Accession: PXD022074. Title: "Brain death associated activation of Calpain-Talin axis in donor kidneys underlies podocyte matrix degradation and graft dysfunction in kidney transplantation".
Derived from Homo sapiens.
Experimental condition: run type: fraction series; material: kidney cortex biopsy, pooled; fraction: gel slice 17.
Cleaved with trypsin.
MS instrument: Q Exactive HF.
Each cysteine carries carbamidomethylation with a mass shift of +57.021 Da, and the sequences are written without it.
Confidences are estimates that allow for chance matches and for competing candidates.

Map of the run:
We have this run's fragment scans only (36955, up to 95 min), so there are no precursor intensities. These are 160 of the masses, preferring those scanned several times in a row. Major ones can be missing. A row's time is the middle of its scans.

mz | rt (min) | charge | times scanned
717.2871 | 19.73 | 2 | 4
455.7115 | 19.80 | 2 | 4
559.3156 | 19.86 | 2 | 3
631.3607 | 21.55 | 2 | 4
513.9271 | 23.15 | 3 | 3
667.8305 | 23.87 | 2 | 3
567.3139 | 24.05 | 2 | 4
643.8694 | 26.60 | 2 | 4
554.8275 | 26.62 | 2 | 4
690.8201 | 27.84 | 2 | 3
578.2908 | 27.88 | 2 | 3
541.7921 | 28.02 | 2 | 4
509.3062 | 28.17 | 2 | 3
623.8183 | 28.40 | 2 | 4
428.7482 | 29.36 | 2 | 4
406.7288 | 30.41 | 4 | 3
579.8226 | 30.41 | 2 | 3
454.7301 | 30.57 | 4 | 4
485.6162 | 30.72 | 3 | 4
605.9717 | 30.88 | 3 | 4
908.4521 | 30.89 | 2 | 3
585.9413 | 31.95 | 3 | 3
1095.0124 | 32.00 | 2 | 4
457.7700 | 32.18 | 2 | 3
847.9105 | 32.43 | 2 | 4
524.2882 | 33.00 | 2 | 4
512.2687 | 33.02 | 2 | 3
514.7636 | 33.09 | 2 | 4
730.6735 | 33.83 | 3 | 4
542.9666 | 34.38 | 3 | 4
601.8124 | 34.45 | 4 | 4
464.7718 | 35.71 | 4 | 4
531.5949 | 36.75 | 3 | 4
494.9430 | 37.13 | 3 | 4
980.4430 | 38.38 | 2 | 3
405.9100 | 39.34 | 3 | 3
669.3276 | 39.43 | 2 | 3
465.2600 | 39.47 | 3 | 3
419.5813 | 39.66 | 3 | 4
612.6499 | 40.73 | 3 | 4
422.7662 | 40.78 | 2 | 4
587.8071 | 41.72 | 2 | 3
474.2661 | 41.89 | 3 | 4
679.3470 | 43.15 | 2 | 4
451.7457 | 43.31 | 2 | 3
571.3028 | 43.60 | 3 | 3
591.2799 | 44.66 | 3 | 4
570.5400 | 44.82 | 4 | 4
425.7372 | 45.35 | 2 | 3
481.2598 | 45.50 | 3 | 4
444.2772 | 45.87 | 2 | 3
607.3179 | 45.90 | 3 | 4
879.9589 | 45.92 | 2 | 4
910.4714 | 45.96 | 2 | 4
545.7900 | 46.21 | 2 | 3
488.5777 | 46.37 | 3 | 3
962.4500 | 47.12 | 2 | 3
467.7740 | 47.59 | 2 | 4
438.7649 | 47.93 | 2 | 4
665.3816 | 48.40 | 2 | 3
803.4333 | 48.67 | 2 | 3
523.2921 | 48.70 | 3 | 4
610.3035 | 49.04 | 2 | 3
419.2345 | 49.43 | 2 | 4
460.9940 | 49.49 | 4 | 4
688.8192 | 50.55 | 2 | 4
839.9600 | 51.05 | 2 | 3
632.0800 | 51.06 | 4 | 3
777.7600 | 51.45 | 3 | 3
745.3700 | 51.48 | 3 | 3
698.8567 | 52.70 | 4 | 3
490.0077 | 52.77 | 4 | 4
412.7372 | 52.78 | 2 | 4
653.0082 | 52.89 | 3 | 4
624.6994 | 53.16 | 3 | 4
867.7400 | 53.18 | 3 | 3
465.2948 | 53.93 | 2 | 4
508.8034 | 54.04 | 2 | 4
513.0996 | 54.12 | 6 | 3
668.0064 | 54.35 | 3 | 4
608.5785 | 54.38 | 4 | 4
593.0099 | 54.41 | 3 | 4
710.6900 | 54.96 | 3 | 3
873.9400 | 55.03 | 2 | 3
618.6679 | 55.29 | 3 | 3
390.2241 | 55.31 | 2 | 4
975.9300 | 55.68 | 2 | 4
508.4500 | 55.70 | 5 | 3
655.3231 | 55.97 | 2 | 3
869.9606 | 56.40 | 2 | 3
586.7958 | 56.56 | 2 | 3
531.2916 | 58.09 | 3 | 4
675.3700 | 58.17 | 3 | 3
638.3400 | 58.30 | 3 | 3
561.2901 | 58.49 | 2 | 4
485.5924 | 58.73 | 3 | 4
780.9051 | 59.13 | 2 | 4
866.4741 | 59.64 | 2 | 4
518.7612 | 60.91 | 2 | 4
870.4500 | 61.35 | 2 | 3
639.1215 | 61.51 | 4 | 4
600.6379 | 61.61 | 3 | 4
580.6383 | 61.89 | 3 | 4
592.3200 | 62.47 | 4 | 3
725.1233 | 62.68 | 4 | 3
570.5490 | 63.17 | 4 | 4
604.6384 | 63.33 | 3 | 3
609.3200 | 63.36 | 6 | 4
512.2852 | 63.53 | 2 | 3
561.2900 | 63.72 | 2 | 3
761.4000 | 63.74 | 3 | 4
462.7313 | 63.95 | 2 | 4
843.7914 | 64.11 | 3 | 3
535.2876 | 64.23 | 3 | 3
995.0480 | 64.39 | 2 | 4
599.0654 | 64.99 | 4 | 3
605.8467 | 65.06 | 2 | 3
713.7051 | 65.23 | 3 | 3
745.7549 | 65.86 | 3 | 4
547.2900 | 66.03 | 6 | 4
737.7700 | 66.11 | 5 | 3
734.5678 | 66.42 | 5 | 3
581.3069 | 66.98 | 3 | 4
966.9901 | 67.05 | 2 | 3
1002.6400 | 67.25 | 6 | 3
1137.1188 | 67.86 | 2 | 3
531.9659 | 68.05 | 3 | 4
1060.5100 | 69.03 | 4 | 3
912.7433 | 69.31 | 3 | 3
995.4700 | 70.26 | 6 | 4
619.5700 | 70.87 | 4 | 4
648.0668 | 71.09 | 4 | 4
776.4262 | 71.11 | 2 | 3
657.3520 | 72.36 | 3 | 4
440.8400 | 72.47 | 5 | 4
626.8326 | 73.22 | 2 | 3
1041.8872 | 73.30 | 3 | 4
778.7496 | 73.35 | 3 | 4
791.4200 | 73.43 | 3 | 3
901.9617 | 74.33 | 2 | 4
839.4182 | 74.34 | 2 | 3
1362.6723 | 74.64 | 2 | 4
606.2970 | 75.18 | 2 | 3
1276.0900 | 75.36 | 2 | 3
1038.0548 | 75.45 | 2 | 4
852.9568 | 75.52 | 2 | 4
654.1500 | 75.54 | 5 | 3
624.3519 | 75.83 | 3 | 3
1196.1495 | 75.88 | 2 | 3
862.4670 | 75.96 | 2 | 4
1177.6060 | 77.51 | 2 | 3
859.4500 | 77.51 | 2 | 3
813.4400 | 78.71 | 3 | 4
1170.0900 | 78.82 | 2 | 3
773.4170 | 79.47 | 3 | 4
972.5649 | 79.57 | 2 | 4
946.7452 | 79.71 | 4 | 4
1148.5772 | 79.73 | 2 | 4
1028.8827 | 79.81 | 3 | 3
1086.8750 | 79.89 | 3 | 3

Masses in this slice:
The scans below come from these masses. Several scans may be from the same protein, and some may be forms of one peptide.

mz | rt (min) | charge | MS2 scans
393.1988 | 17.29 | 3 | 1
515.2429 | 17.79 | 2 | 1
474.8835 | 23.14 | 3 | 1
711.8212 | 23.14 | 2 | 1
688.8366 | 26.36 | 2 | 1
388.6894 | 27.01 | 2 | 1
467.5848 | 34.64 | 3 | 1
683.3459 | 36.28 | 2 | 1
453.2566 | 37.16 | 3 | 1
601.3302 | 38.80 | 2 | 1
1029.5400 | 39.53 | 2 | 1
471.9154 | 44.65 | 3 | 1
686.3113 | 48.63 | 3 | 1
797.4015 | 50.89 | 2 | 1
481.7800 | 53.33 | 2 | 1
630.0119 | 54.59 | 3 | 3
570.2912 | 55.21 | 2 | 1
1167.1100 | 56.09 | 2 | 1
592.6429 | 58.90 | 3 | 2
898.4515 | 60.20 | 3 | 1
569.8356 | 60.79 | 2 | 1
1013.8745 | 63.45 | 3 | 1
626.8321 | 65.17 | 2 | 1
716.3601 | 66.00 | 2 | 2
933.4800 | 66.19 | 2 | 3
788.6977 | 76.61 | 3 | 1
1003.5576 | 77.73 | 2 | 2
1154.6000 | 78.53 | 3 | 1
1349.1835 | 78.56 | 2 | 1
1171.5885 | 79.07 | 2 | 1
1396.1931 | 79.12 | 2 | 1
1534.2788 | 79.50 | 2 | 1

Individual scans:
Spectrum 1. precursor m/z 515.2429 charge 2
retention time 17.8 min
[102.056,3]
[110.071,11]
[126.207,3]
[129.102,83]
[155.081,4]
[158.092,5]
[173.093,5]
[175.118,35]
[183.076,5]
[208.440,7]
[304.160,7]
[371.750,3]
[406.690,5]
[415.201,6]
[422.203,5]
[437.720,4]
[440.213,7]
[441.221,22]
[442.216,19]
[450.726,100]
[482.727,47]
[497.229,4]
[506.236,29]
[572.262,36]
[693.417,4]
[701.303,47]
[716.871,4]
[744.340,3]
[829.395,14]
Explained peaks:
y1 +R: 175.118
y2 +E: 304.160
y3 +H: 441.221
y4 +M: 572.262
y5 +E: 701.303
y6 +K: 829.395
y6++: 415.201
y7++ +A: 450.726
y1-NH3: 158.092
y6-NH3++: 406.690
y7-NH3++: 442.216
b2-H2O: 183.076
b4-H2O: 440.213
a1: 102.056
a2: 173.093
parent-H2O++: 506.236
Imm-H: 110.071
Peptide candidates:
1. EAKEMHER - 99%

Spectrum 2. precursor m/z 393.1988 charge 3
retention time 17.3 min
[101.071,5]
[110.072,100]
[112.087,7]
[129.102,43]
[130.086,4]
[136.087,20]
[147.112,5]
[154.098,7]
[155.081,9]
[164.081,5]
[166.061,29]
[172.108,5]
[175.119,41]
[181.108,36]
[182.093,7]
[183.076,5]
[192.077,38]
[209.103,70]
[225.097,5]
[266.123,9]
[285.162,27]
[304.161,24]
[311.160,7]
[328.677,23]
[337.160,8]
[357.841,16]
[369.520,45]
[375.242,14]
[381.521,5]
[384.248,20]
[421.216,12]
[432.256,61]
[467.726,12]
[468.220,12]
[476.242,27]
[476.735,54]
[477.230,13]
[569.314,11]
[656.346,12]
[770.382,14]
Explained peaks:
y1 +R: 175.119
y2 +E: 304.161
y3 +K: 432.256
y4 +H: 569.314
y4++: 285.162
y5 +S: 656.346
y5++: 328.677
y6 +N: 770.382
y7++ +A: 421.216
y9+++ +HQ: 369.520
b2 +AH: 209.103
b3 +Q: 337.160
y8-H2O++: 476.242
y8-NH3++: 476.735
a2: 181.108
int(SH): 225.097
int(HQ): 266.123
Imm-Q: 101.071
Imm-H: 110.072
Imm-R-NH3: 112.087
Peptide candidates:
1. AHQANSHKER - 99%

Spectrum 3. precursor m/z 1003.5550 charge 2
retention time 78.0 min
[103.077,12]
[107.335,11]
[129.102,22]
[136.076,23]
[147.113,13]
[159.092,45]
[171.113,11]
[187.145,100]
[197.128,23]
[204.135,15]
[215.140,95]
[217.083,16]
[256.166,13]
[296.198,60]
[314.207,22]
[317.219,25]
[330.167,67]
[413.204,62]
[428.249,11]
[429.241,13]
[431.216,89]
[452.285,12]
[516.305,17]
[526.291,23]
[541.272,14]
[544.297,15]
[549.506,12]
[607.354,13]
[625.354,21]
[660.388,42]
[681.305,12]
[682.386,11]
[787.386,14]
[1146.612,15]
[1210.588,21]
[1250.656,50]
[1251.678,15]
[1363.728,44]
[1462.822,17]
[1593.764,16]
Explained peaks:
y1 +K: 147.113
y2 +G: 204.135
y3 +I: 317.219
y6 +TLE: 660.388
y12: 1250.656
y13++ +L: 682.386
y14 +V: 1462.822
b2 +TI: 215.140
b4 +TD: 431.216
b5 +I: 544.297
y1-H2O: 129.102
y4-H2O: 428.249
y4-NH3: 429.241
b2-H2O: 197.128
b4-H2O: 413.204
b5-H2O: 526.291
b6-H2O: 625.354
a2: 187.145
a5: 516.305
int(IG): 171.113
int(TD): 217.083
int(VTL-H2O): 296.198
int(VTL): 314.207
int(ITD): 330.167
Peptide candidates:
1. TITDIVLN[+0.9840]GTAFVTLEIGK - 90%

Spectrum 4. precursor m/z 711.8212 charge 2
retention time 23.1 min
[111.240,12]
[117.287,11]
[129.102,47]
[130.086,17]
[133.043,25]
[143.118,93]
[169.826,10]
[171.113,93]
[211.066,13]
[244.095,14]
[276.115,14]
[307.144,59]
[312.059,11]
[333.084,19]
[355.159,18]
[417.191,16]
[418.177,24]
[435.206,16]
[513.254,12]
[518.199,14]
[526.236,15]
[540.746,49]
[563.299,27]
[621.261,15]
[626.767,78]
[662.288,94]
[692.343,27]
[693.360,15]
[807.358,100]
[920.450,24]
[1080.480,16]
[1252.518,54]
Explained peaks:
y2 +CK: 307.144
y3 +Q: 435.206
y4 +K: 563.299
y5 +E: 692.343
y6 +D: 807.358
y7 +L: 920.450
y8 +C: 1080.480
y8++: 540.746
y10 +GD: 1252.518
y10++: 626.767
y11++ +A: 662.288
b2 +VA: 171.113
y1-H2O: 129.102
y1-NH3: 130.086
y3-H2O: 417.191
y3-NH3: 418.177
a2: 143.118
int(AGD): 244.095
int(GDC): 333.084
Imm-C(cam): 133.043
Peptide candidates:
1. VAGDCLDEKQCK - 99%

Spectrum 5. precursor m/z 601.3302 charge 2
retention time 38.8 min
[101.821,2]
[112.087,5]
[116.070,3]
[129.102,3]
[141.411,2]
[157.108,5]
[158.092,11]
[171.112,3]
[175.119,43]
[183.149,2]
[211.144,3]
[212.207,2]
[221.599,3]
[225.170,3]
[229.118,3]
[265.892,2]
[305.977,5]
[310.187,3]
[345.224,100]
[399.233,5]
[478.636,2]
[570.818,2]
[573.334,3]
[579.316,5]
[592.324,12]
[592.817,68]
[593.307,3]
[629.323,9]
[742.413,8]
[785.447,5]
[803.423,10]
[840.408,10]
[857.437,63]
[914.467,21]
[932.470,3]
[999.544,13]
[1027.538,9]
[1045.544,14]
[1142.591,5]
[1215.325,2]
Explained peaks:
y1 +R: 175.119
y3 +GL: 345.224
y5 +LD: 573.334
y7 +TE: 803.423
y8 +E: 932.470
y9 +L: 1045.544
b3 +RLE: 399.233
b5 +TE: 629.323
b6 +L: 742.413
b7 +D: 857.437
b8 +G: 914.467
b9 +L: 1027.538
y1-H2O: 157.108
y1-NH3: 158.092
b7-NH3: 840.408
a9: 999.544
parent-H2O++: 592.324
parent-NH3++: 592.817
int(GL): 171.112
int(LD): 229.118
Imm-R-NH3: 112.087
Peptide candidates:
1. RLETELDGLR - 99%

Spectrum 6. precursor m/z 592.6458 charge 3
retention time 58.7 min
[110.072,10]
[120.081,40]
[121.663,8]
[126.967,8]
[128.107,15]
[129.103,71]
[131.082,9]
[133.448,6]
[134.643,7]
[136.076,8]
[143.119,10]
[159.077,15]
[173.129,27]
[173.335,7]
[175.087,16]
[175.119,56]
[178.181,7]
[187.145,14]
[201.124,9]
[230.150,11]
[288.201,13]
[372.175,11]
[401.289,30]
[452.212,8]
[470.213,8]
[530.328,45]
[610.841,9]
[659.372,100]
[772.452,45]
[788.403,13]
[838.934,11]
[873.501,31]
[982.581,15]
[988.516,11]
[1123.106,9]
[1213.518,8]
Explained peaks:
y1 +R: 175.119
y2 +I: 288.201
y3 +L: 401.289
y4 +E: 530.328
y5 +E: 659.372
y6 +I: 772.452
y7 +T: 873.501
y8 +D: 988.516
y13++: 838.934
b2 +VT: 201.124
b6: 788.403
b7++ +D: 452.212
a2: 173.129
int(TK): 230.150
int(IEE): 372.175
Peptide candidates:
1. VTKEQW[+15.9949]DTIEELIR - 70%

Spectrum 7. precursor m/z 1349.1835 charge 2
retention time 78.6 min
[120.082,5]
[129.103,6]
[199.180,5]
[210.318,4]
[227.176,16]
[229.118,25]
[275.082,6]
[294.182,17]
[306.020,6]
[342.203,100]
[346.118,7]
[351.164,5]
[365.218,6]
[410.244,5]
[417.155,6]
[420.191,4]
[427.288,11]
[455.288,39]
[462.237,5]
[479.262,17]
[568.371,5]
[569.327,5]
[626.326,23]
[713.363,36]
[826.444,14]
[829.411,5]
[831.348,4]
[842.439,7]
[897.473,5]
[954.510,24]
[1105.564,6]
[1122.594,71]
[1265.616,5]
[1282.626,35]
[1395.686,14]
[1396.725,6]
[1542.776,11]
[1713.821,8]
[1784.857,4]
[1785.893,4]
Explained peaks:
y2 +FK: 294.182
y3 +A: 365.218
y4 +N: 479.262
y5 +F: 626.326
y6 +S: 713.363
y7 +L: 826.444
y9 +GA: 954.510
y11 +PA: 1122.594
y12 +C: 1282.626
y14 +FL: 1542.776
b2 +ID: 229.118
b3 +I: 342.203
b4 +L: 455.288
b5 +I: 568.371
b7 +NC: 842.439
y1-H2O: 129.103
y4-NH3: 462.237
y11-NH3: 1105.564
a4: 427.288
int(IL-CO): 199.180
int(IL): 227.176
int(NC): 275.082
int(NCA): 346.118
int(NCAA): 417.155
int(SFNA): 420.191
Imm-F: 120.082
Peptide candidates:
1. IDILINCAAGNFLCPAGALSFNAFK - 99%

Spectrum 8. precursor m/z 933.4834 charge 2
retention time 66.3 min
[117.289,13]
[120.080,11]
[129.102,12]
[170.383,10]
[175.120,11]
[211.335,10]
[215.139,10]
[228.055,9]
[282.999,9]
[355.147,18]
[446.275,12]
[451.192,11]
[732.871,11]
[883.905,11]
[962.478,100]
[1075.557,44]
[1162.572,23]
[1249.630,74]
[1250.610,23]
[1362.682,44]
Explained peaks:
y1 +R: 175.120
y4 +IAS: 446.275
y9: 962.478
y10 +L: 1075.557
y12 +SS: 1249.630
int(TL): 215.139
Peptide candidates:
1. GMTTLLSSLGAQ[+0.9840]CVIASR - 85%

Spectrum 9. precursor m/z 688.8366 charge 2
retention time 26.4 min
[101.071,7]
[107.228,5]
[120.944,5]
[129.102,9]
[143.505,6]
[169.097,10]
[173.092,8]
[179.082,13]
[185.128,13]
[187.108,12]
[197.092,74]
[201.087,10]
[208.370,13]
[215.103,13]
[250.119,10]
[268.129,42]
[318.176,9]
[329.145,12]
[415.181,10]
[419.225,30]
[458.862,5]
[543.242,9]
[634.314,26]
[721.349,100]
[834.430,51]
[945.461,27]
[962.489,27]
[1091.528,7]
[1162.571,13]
Explained peaks:
y3 +GNK: 318.176
y4 +T: 419.225
y6 +SQ: 634.314
y7 +S: 721.349
y8 +I: 834.430
y9 +Q: 962.489
y10 +E: 1091.528
y11 +A: 1162.571
b2 +[+42.0106]-AT: 215.103
b4 +AE: 415.181
b5 +Q: 543.242
y1-H2O: 129.102
y9-NH3: 945.461
b2-H2O: 197.092
b3-H2O: 268.129
a2: 187.108
int(TA): 173.092
int(AE): 201.087
int(AEQ): 329.145
Imm-Q: 101.071
Peptide candidates:
1. [+42.0106]-ATAEQISSQTGNK - 85%

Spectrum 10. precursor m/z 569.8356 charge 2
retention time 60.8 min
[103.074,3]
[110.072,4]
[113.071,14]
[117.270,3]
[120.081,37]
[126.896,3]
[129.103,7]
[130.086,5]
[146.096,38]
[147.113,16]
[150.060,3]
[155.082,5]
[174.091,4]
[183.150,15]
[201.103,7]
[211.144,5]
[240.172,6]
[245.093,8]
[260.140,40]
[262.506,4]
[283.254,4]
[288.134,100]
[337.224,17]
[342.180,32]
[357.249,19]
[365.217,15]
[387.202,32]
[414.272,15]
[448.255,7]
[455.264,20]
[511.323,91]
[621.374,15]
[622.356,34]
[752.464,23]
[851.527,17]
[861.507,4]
Explained peaks:
y1 +K: 147.113
y3 +PI: 357.249
y4 +G: 414.272
y5 +P: 511.323
y7 +IQ: 752.464
y8 +V: 851.527
b1 +[+26.0157]-F: 174.091
b2 +N: 288.134
b3 +V: 387.202
y1-H2O: 129.103
y1-NH3: 130.086
y6-NH3: 622.356
a1: 146.096
a2: 260.140
int(PG): 155.082
int(PI-CO): 183.150
int(PI): 211.144
int(PGPI): 365.217
int(NVIQ): 455.264
Imm-F: 120.081
Peptide candidates:
1. [+26.0157]-FNVIQPGPIK - 90%

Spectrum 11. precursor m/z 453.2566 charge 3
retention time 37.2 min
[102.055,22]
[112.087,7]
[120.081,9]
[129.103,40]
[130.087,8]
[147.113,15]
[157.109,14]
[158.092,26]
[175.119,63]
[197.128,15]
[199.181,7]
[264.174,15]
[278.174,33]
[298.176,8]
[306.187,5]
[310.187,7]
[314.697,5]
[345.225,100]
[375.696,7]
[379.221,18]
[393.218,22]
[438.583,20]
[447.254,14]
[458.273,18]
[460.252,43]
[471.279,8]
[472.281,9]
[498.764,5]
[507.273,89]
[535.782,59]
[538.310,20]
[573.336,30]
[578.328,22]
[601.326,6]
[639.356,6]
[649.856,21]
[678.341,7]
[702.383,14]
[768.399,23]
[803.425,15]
Compared with scan 5, this peptide measures about 156.10 Da heavier. Shared peaks include that scan's y1, y3, y5 and y7.
Explained peaks:
y1 +R: 175.119
y3 +GL: 345.225
y4 +D: 460.252
y5 +L: 573.336
y6 +E: 702.383
y7 +T: 803.425
y10++ +RLE: 601.326
b2++ +RR: 157.109
b4++ +LE: 278.174
b6++ +TE: 393.218
b8++ +LD: 507.273
b9++ +G: 535.782
y1-NH3: 158.092
b4-NH3: 538.310
b5-NH3: 639.356
b6-NH3: 768.399
b8-NH3++: 498.764
parent-H2O+++: 447.254
Imm-E: 102.055
Imm-R-NH3: 112.087
Peptide candidates:
1. RRLETELDGLR - 99%

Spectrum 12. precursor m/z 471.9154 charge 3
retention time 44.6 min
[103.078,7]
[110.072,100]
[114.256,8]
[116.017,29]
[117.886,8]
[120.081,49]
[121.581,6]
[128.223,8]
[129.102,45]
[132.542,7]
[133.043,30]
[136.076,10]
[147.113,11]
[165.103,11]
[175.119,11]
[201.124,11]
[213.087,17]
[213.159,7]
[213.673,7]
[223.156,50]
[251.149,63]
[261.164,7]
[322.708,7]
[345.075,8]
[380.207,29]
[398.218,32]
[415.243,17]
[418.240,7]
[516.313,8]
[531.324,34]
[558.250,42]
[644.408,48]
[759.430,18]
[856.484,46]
Explained peaks:
y1 +K: 147.113
y3 +RD: 418.240
y4 +L: 531.324
y5 +L: 644.408
y5++: 322.708
y6 +D: 759.430
y7 +P: 856.484
b2 +HL: 251.149
b3 +F: 398.218
b4 +C: 558.250
y1-H2O: 129.102
b3-H2O: 380.207
a2: 223.156
int(PD): 213.087
Imm-H: 110.072
Imm-F: 120.081
Imm-C(cam): 133.043
Peptide candidates:
1. HLFCPDLLRDK - 99%

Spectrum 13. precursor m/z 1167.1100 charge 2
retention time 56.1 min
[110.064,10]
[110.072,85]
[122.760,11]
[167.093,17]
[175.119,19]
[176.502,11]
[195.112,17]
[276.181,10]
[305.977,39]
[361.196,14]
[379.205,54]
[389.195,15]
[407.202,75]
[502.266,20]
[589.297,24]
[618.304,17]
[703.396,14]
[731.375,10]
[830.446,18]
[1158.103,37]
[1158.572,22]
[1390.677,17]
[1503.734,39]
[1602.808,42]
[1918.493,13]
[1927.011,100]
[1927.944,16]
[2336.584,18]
Explained peaks:
y1 +R: 175.119
y4 +PTE: 502.266
y5 +S: 589.297
y13: 1390.677
y14 +I: 1503.734
y15 +V: 1602.808
y18 +PNI: 1927.011
b4: 407.202
b6 +PN: 618.304
b7 +I: 731.375
b8 +V: 830.446
b2-H2O: 195.112
b4-H2O: 389.195
parent-H2O++: 1158.103
parent-NH3++: 1158.572
Imm-H: 110.072
Peptide candidates:
1. [+42.0106]-VAGHPNIVINNAAGNFISPTER - 30%

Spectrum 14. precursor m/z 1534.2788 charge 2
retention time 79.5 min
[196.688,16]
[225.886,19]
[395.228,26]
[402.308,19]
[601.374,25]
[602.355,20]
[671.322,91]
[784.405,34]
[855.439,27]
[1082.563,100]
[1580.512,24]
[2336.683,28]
Explained peaks:
y6: 601.374
b6: 671.322
b7 +L: 784.405
b8 +A: 855.439
b10 +NL: 1082.563
b4-H2O: 395.228
Peptide candidates:
1. [+42.0106]-LGTVEELANLAAFLCSDYASWINGAVIK - 40%

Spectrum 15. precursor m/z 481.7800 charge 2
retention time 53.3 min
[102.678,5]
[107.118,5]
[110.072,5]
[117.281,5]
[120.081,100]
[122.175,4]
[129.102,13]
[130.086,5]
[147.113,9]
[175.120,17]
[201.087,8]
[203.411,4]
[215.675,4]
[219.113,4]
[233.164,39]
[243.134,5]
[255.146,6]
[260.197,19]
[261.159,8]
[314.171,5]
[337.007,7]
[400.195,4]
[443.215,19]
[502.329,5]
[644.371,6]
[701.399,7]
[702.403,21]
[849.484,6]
Explained peaks:
y1 +K: 147.113
y2 +I: 260.197
y4 +LE: 502.329
y6 +AE: 702.403
y7 +F: 849.484
b2 +LF: 261.159
y1-H2O: 129.102
y1-NH3: 130.086
a2: 233.164
int(AE): 201.087
int(FA): 219.113
int(EL): 243.134
int(AEL): 314.171
int(AELE): 443.215
Imm-F: 120.081
Peptide candidates:
1. LFAELEIK - 85%

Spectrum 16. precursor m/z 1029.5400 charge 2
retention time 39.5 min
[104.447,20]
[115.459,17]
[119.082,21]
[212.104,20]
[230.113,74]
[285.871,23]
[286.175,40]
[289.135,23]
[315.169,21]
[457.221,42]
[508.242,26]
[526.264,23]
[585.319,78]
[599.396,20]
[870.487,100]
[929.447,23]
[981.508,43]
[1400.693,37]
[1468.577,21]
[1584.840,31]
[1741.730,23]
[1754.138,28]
Explained peaks:
y3 +PLG: 286.175
y8: 870.487
y15: 1584.840
b2 +TQ: 230.113
b2-H2O: 212.104
b6-H2O: 526.264
int(CK): 289.135
int(GSVA): 315.169
int(PACK): 457.221
int(PACKK): 585.319
Peptide candidates:
1. TQGSVALSVTQDPACKKPLG picked at isotope +1 - 90%

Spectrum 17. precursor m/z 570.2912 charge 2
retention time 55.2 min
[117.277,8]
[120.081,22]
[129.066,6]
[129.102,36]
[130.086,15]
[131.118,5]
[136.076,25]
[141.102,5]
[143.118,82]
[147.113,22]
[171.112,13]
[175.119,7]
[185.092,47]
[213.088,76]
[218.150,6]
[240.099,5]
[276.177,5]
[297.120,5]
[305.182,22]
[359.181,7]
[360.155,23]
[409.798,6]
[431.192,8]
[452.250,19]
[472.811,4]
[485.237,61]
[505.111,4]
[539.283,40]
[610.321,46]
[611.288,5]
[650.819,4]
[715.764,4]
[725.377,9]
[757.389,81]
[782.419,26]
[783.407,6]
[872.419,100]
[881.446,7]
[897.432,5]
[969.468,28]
Explained peaks:
y1 +K: 147.113
y2 +A: 218.150
y3 +S: 305.182
y4 +F: 452.250
y5 +S: 539.283
y6 +A: 610.321
y7 +F: 757.389
y8 +D: 872.419
y9 +P: 969.468
y9++: 485.237
b2 +GL: 171.112
y1-H2O: 129.102
y1-NH3: 130.086
a2: 143.118
int(PD-CO): 185.092
int(PD): 213.088
int(PDF): 360.155
int(PDFA): 431.192
Imm-F: 120.081
Peptide candidates:
1. GLPDFASFSAK - 99%

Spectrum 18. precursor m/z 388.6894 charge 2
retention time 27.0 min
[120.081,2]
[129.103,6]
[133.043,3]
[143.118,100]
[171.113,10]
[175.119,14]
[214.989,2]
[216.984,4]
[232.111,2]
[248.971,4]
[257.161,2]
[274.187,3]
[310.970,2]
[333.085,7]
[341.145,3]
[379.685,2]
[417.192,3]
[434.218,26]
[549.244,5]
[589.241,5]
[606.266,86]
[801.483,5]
Explained peaks:
y1 +R: 175.119
y2 +V: 274.187
y3 +C: 434.218
y4 +D: 549.244
y5 +G: 606.266
b2 +GI: 171.113
y2-NH3: 257.161
y3-NH3: 417.192
y5-NH3: 589.241
a2: 143.118
parent-H2O++: 379.685
int(GDC): 333.085
Imm-C(cam): 133.043
Peptide candidates:
1. GIGDCVR - 99%

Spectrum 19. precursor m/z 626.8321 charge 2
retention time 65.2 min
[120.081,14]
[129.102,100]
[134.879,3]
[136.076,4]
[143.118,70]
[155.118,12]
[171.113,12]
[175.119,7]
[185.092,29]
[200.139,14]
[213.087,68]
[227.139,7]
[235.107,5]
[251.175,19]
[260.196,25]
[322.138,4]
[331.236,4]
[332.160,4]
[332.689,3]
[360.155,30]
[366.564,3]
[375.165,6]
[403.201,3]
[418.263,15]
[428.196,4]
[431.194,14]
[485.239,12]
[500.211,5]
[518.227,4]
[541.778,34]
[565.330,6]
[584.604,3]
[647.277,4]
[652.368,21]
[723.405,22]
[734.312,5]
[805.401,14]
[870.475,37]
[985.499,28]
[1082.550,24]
Relative to scan 17, this peptide measures about 113.08 Da heavier. The peaks in common include scan 17's b2. Moved by the same mass: scan 17's y1 to 260.196 (y2 here), y2 to 331.236 (y3 here), y3 to 418.263 (y4 here), y4 to 565.330 (y5 here), y5 to 652.368 (y6 here).
Explained peaks:
y2 +KL: 260.196
y3 +A: 331.236
y4 +S: 418.263
y5 +F: 565.330
y6 +S: 652.368
y7 +A: 723.405
y8 +F: 870.475
y9 +D: 985.499
y10 +P: 1082.550
y10++: 541.778
b2 +GL: 171.113
a2: 143.118
int(PD-CO): 185.092
int(AK): 200.139
int(PD): 213.087
int(SF): 235.107
int(SFS): 322.138
int(PDF): 360.155
int(PDFA): 431.194
int(PDFAS): 518.227
Imm-F: 120.081
Peptide candidates:
1. GLPDFASFSAKL - 99%

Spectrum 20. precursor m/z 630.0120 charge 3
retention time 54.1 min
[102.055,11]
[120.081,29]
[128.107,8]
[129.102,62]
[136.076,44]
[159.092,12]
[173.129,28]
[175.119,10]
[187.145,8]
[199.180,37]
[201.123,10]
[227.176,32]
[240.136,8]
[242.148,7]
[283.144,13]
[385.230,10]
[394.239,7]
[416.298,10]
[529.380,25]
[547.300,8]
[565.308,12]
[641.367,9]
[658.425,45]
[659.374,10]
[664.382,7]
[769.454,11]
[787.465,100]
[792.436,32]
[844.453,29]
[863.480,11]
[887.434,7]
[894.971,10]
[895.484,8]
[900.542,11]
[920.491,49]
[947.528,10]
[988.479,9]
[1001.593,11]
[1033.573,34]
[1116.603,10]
Explained peaks:
y3 +IRK: 416.298
y4 +L: 529.380
y5 +E: 658.425
y6 +E: 787.465
y6++: 394.239
y7 +I: 900.542
y8 +T: 1001.593
y13++: 844.453
y14++ +T: 894.971
b2 +VT: 201.123
b7: 887.434
b8 +T: 988.479
y1-H2O: 129.102
y6-H2O: 769.454
y6-H2O++: 385.230
a2: 173.129
Imm-E: 102.055
Imm-W: 159.092
Peptide candidates:
1. VTKEQWDTIEELIRK - 99%
Probable co-eluting peptide: LLLGAGAVAYGVR (2+, m/z 630.38): y1 175.119, b2 227.176, y5 565.308, y8 792.436, y10 920.491, y11 1033.573

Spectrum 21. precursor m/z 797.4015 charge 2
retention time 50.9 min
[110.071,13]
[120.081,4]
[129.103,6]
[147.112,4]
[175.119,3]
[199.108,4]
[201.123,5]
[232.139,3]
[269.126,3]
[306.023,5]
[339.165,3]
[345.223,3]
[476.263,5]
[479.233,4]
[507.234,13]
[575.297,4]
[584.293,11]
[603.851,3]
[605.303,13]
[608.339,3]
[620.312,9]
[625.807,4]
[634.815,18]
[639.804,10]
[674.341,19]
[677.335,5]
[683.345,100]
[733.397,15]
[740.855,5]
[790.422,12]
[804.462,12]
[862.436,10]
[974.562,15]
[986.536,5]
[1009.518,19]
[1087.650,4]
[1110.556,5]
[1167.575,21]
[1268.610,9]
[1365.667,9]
Explained peaks:
y1 +R: 175.119
y2 +G: 232.139
y3 +I: 345.223
y4 +M: 476.263
y5 +E: 605.303
y6 +K: 733.397
y7 +E: 862.436
y8 +F: 1009.518
y9 +T: 1110.556
y10 +G: 1167.575
y10++: 584.293
y11 +T: 1268.610
y11++: 634.815
y12 +P: 1365.667
y12++: 683.345
y13++ +D: 740.855
y11-H2O++: 625.807
y12-H2O++: 674.341
a2: 201.123
int(PT): 199.108
Imm-F: 120.081
Peptide candidates:
1. LDPTGTFEKEMIGR - 99%

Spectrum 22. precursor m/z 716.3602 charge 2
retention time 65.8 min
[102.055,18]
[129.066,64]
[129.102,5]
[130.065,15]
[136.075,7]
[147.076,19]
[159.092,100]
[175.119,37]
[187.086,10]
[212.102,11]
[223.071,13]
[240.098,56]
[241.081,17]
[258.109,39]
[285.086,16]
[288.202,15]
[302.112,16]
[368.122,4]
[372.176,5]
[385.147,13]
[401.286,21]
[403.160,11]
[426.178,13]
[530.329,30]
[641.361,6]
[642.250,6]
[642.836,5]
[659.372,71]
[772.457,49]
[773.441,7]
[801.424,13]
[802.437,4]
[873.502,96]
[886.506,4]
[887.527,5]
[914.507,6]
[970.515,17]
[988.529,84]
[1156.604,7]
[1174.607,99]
Explained peaks:
y1 +R: 175.119
y2 +I: 288.202
y3 +L: 401.286
y4 +E: 530.329
y5 +E: 659.372
y6 +I: 772.457
y7 +T: 873.502
y8 +D: 988.529
y9 +W: 1174.607
b2 +EQ: 258.109
y5-H2O: 641.361
y8-H2O: 970.515
y9-H2O: 1156.604
y10-H2O++: 642.836
b2-H2O: 240.098
b2-NH3: 241.081
b3-H2O: 426.178
b5-H2O: 642.250
a1: 102.055
int(WD): 302.112
int(IEE): 372.176
int(WDT-H2O): 385.147
int(WDT): 403.160
Imm-W: 159.092
Peptide candidates:
1. EQWDTIEELIR - 99%

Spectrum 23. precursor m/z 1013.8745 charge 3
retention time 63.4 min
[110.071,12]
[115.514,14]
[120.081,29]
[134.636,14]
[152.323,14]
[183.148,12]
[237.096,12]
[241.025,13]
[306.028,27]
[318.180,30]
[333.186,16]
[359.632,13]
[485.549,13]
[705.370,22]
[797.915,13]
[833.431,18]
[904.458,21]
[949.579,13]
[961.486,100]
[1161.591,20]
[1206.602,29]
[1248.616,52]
Explained peaks:
y3 +ASR: 333.186
y6 +CVI: 705.370
y7 +Q: 833.431
y8 +A: 904.458
y9 +G: 961.486
y11 +SL: 1161.591
y12 +S: 1248.616
b3 +VAF: 318.180
Imm-F: 120.081
Peptide candidates:
1. VAFITGGGTGLGKGM[+15.9949]TTLLSSLGAQCVIASR - 90%

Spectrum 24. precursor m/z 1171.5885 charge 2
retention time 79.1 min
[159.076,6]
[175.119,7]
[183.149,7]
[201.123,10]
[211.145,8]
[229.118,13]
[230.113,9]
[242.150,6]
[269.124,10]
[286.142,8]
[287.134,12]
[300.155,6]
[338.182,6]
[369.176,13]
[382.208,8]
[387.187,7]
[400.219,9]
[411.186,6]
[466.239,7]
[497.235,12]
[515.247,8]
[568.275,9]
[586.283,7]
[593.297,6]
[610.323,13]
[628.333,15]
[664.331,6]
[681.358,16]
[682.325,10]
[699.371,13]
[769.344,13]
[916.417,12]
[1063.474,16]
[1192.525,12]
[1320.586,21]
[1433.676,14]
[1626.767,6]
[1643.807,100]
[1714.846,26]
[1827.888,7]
Explained peaks:
y1 +R: 175.119
y2 +Y: 338.182
y3 +Q: 466.239
y6 +SSE: 769.344
y7 +F: 916.417
y8 +F: 1063.474
y9 +E: 1192.525
y10 +Q: 1320.586
y11 +I: 1433.676
y13 +PI: 1643.807
y14 +A: 1714.846
b2 +DL: 229.118
b3 +G: 286.142
b4 +T: 387.187
b5 +Q: 515.247
b6 +L: 628.333
b7 +A: 699.371
y13-NH3: 1626.767
b4-H2O: 369.176
b5-H2O: 497.235
b6-H2O: 610.323
b7-H2O: 681.358
a2: 201.123
int(GT): 159.076
int(PI-CO): 183.149
int(PI): 211.145
int(TQ): 230.113
int(QL): 242.150
int(GTQ-H2O): 269.124
int(GTQ): 287.134
int(LGTQ): 400.219
Peptide candidates:
1. DLGTQLAPIIQEFFSSEQYR - 99%

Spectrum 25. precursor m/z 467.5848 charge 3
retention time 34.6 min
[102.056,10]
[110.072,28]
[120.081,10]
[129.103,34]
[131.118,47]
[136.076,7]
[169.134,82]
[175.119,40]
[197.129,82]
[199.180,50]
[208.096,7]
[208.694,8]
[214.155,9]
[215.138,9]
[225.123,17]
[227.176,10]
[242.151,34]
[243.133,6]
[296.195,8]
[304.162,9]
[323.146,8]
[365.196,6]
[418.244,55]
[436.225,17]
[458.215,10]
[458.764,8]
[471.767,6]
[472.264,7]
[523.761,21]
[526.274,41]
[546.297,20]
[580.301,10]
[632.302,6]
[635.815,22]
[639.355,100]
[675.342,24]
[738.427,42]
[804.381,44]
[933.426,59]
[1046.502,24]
Explained peaks:
y1 +R: 175.119
y2 +E: 304.162
y4 +NK: 546.297
y5 +E: 675.342
y6 +E: 804.381
y7 +E: 933.426
y8 +L: 1046.502
y8++: 523.761
y9++ +L: 580.301
b2 +LQ: 242.151
y7-H2O++: 458.215
y10-NH3++: 635.815
b2-NH3: 225.123
a2: 214.155
Imm-E: 102.056
Peptide candidates:
1. LQLLEEENKER - 99%

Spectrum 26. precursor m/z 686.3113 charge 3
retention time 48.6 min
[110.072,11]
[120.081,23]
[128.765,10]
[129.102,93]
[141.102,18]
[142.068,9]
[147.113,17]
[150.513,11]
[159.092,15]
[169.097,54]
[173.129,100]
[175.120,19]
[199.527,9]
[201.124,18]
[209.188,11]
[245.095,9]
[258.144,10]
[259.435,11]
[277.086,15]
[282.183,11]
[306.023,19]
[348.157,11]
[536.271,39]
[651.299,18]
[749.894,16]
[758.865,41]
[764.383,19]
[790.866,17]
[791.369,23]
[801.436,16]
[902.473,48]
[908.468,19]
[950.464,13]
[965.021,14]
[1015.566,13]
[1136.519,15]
Explained peaks:
y1 +R: 175.120
y4 +SHH: 536.271
y5 +D: 651.299
y6 +L: 764.383
y7 +W: 950.464
y9 +DA: 1136.519
y13++: 790.866
b2 +SI: 201.124
b3 +M[+15.9949]: 348.157
y13-CH4SO++: 758.865
a2: 173.129
Imm-H: 110.072
Imm-W: 159.092
y13++ M+1: 791.369
Peptide candidates:
1. SIM[+15.9949]EPM[+15.9949]SLDAWLDSHHR - 99%

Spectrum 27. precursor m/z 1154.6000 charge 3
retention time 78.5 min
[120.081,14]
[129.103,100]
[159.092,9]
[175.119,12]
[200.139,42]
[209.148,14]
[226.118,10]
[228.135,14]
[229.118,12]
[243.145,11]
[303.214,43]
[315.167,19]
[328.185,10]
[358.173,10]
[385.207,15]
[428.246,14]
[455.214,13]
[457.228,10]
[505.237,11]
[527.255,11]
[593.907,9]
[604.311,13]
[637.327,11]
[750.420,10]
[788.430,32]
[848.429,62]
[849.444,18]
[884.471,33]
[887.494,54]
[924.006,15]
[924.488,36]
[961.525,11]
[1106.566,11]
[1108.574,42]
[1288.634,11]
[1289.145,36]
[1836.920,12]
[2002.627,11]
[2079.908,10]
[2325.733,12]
Explained peaks:
y6: 637.327
y7 +L: 750.420
y24++: 1288.634
b2 +AK: 200.139
b3 +D: 315.167
b4 +L: 428.246
b8: 884.471
Imm-F: 120.081
Imm-W: 159.092
y24++ M+1: 1289.145
Peptide candidates:
1. AKDLVELDPEVEGTKPSATEMIWAVLAAFNKS picked at isotope +2 - 55%

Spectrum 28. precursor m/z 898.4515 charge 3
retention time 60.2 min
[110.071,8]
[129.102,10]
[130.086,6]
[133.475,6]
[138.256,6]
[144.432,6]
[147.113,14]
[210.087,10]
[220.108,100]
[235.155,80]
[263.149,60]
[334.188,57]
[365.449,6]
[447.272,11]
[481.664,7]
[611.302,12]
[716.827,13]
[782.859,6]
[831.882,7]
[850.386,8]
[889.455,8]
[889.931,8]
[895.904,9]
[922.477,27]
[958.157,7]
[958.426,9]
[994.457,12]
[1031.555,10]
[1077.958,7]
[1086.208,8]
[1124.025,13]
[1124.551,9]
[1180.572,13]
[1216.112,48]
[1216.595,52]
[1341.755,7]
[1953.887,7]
Explained peaks:
y1 +K: 147.113
y9: 1031.555
y16++: 922.477
y19++ +QCD: 1124.025
y20++ +I: 1180.572
y21++ +A: 1216.112
b2 +[+26.0157]-VH: 263.149
b3 +A: 334.188
b4 +I: 447.272
b7 +QCD: 850.386
b12++: 716.827
b14++ +MV: 831.882
b15++ +Q: 895.904
y1-H2O: 129.102
y1-NH3: 130.086
b17-H2O++: 994.457
a2: 235.155
Imm-H: 110.071
Peptide candidates:
1. [+26.0157]-VHAIQCDVRDPDMVQNTVSELIK - 35%

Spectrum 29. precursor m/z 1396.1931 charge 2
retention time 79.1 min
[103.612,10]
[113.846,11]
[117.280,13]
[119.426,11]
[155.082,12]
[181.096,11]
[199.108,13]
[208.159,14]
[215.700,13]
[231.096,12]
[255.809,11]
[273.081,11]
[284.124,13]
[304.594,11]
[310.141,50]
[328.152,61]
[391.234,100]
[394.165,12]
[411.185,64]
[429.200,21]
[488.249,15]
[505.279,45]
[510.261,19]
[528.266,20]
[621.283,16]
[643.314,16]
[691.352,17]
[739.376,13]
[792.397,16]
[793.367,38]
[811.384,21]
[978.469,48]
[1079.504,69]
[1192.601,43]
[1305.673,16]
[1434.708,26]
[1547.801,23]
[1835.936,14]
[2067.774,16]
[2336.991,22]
Explained peaks:
y3 +PFK: 391.234
y4 +N: 505.279
y5 +W: 691.352
y6 +T: 792.397
y8 +GE: 978.469
y9 +T: 1079.504
y10 +L: 1192.601
y11 +L: 1305.673
y12 +E: 1434.708
y13 +I: 1547.801
y4-NH3: 488.249
b2-H2O: 155.082
b3-H2O: 284.124
b8-H2O: 811.384
int(PT-H2O): 181.096
int(PT): 199.108
int(TE): 231.096
int(PTETV): 528.266
Peptide candidates:
1. ATEPTETVQTWIELLTGETWNPFK - 90%

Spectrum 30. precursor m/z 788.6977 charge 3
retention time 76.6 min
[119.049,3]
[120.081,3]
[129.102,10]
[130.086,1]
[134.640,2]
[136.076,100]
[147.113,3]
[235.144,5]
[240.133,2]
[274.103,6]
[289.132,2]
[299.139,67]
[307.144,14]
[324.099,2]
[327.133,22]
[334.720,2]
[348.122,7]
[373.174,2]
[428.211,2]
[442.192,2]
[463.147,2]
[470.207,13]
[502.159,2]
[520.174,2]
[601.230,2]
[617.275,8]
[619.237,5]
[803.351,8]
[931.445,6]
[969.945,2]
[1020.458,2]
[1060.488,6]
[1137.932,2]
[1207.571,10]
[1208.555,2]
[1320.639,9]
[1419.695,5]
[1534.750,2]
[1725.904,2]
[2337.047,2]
Explained peaks:
y1 +K: 147.113
y2 +C: 307.144
y3 +Y: 470.207
y4 +F: 617.275
y5 +W: 803.351
y6 +K: 931.445
y7 +E: 1060.488
y8 +F: 1207.571
y9 +L: 1320.639
y10 +V: 1419.695
y11 +D: 1534.750
y15++: 969.945
b2 +YY: 327.133
y1-H2O: 129.102
y1-NH3: 130.086
y2-H2O: 289.132
b16-H2O++: 1020.458
a2: 299.139
int(GDT): 274.103
int(YC): 324.099
int(DTM): 348.122
int(VGDT): 373.174
int(DTMD): 463.147
Imm-F: 120.081
Imm-Y: 136.076
Peptide candidates:
1. YYVGDTMDVLFEKWFYCK - 99%

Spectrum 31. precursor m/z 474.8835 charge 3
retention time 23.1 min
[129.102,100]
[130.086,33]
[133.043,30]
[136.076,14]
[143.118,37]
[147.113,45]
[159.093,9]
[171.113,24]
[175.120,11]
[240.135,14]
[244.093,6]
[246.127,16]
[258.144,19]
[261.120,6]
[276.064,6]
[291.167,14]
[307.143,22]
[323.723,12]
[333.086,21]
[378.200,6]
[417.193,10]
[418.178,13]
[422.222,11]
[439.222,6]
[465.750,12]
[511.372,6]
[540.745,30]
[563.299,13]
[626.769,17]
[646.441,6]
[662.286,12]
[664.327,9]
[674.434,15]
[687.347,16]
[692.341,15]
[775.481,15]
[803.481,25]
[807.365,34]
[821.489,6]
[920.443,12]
The same neutral mass as scan 4, at another charge and at about the same time. The peaks in common include scan 4's y2, y4, y5, y6, y7, y8++, y10++ and y11++.
Explained peaks:
y1 +K: 147.113
y2 +C: 307.143
y4 +KQ: 563.299
y5 +E: 692.341
y6 +D: 807.365
y7 +L: 920.443
y8++ +C: 540.745
y10++ +GD: 626.769
y11++ +A: 662.286
b2 +VA: 171.113
y1-H2O: 129.102
y1-NH3: 130.086
y3-H2O: 417.193
y3-NH3: 418.178
a2: 143.118
int(EK-H2O): 240.135
int(AGD): 244.093
int(EK): 258.144
int(DC): 276.064
int(GDC): 333.086
Imm-C(cam): 133.043
Peptide candidates:
1. VAGDCLDEKQCK - 99%

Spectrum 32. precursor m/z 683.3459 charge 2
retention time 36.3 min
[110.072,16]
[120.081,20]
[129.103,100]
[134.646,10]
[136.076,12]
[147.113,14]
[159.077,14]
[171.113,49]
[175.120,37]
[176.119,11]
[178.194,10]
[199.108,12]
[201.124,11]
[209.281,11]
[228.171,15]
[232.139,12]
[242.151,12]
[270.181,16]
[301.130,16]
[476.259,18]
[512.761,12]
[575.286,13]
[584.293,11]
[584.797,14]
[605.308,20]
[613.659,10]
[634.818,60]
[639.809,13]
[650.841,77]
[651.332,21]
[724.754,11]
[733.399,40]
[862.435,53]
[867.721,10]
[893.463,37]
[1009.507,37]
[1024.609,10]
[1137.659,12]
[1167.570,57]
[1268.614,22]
Against scan 21, this peptide measures about 228.11 Da lighter. Shared peaks include that scan's y5, y6, y7, y8, y10, y10++, y11 and y11++.
Explained peaks:
y1 +R: 175.120
y2 +G: 232.139
y4 +MI: 476.259
y5 +E: 605.308
y6 +K: 733.399
y7 +E: 862.435
y8 +F: 1009.507
y10 +GT: 1167.570
y10++: 584.293
y11 +T: 1268.614
y11++: 634.818
b2 +PT: 199.108
y10-H2O++: 575.286
a2: 171.113
int(TG): 159.077
Imm-F: 120.081
y10++ M+1: 584.797
Peptide candidates:
1. PTGTFEKEMIGR - 99%

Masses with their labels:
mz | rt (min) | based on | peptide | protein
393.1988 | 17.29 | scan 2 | AHQANSHKER | UNG
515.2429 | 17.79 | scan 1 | EAKEMHER | DNAJC8
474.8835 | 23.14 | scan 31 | VAGDCLDEKQCK | LRRC59
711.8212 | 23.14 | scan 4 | VAGDCLDEKQCK | LRRC59
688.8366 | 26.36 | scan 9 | [+42.0106]-ATAEQISSQTGNK | DECR1
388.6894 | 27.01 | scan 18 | GIGDCVR | SLC25A1
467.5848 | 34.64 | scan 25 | LQLLEEENKER | MFF
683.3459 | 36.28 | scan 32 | PTGTFEKEMIGR | DECR1
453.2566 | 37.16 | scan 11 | RRLETELDGLR | HAAO
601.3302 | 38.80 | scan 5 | RLETELDGLR | HAAO
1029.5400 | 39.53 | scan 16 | TQGSVALSVTQDPACKKPLG picked at isotope +1 | HAAO
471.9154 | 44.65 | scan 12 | HLFCPDLLRDK | DECR2
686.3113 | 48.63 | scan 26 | SIM[+15.9949]EPM[+15.9949]SLDAWLDSHHR | HAAO
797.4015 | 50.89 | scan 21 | LDPTGTFEKEMIGR | DECR1
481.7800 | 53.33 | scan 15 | LFAELEIK | DNAJC8
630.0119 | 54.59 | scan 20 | VTKEQWDTIEELIRK | DECR1
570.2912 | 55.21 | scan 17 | GLPDFASFSAK | DECR2
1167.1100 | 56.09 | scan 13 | [+42.0106]-VAGHPNIVINNAAGNFISPTER (only a guess) | DECR1, if the peptide is right
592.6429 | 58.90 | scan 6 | VTKEQW[+15.9949]DTIEELIR (uncertain) | DECR1, if the peptide is right
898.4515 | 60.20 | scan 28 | [+26.0157]-VHAIQCDVRDPDMVQNTVSELIK (only a guess) | DECR1, if the peptide is right
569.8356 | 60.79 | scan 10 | [+26.0157]-FNVIQPGPIK | DECR1
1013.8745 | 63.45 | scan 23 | VAFITGGGTGLGKGM[+15.9949]TTLLSSLGAQCVIASR | DECR1
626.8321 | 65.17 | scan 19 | GLPDFASFSAKL | DECR2
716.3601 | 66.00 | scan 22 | EQWDTIEELIR | DECR1
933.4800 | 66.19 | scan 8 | GMTTLLSSLGAQ[+0.9840]CVIASR | DECR1
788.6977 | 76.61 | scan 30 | YYVGDTMDVLFEKWFYCK | HAAO
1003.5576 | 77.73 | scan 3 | TITDIVLN[+0.9840]GTAFVTLEIGK | DECR1
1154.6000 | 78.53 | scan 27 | AKDLVELDPEVEGTKPSATEMIWAVLAAFNKS picked at isotope +2 (uncertain) | GOLPH3L, if the peptide is right
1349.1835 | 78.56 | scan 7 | IDILINCAAGNFLCPAGALSFNAFK | DECR2
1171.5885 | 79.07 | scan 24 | DLGTQLAPIIQEFFSSEQYR | HAAO
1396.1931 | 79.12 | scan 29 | ATEPTETVQTWIELLTGETWNPFK | GOLPH3L
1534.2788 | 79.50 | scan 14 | [+42.0106]-LGTVEELANLAAFLCSDYASWINGAVIK (only a guess) | DECR1, if the peptide is right

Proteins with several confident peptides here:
- Scans 1 and 15: 2 peptides of DnaJ homolog subfamily C member 8 (DNAJC8, O75937). These scans cover residues 169-176 and 181-188 of its 253 residues.
- Scans 3, 8, 9, 10, 20, 21, 22, 23 and 32: 9 peptides of 2,4-dienoyl-CoA reductase [(3E)-enoyl-CoA-producing], mitochondrial (DECR1, Q16698). These scans cover residues 61-91, 98-110, 163-181, 235-244, 252-265 and 317-331 of its 335 residues. Scans 6, 13, 14 and 28 may belong here too.
- Scans 5, 11, 16, 24, 26 and 30: 6 peptides of 3-hydroxyanthranilate 3,4-dioxygenase (HAAO, P46952). These scans cover residues 107-155, 176-192 and 267-286 of its 286 residues.
- Scans 7, 12, 17 and 19: 4 peptides of Peroxisomal 2,4-dienoyl-CoA reductase [(3E)-enoyl-CoA-producing] (DECR2, Q9NUI1). These scans cover residues 19-29, 107-131 and 281-292 of its 292 residues.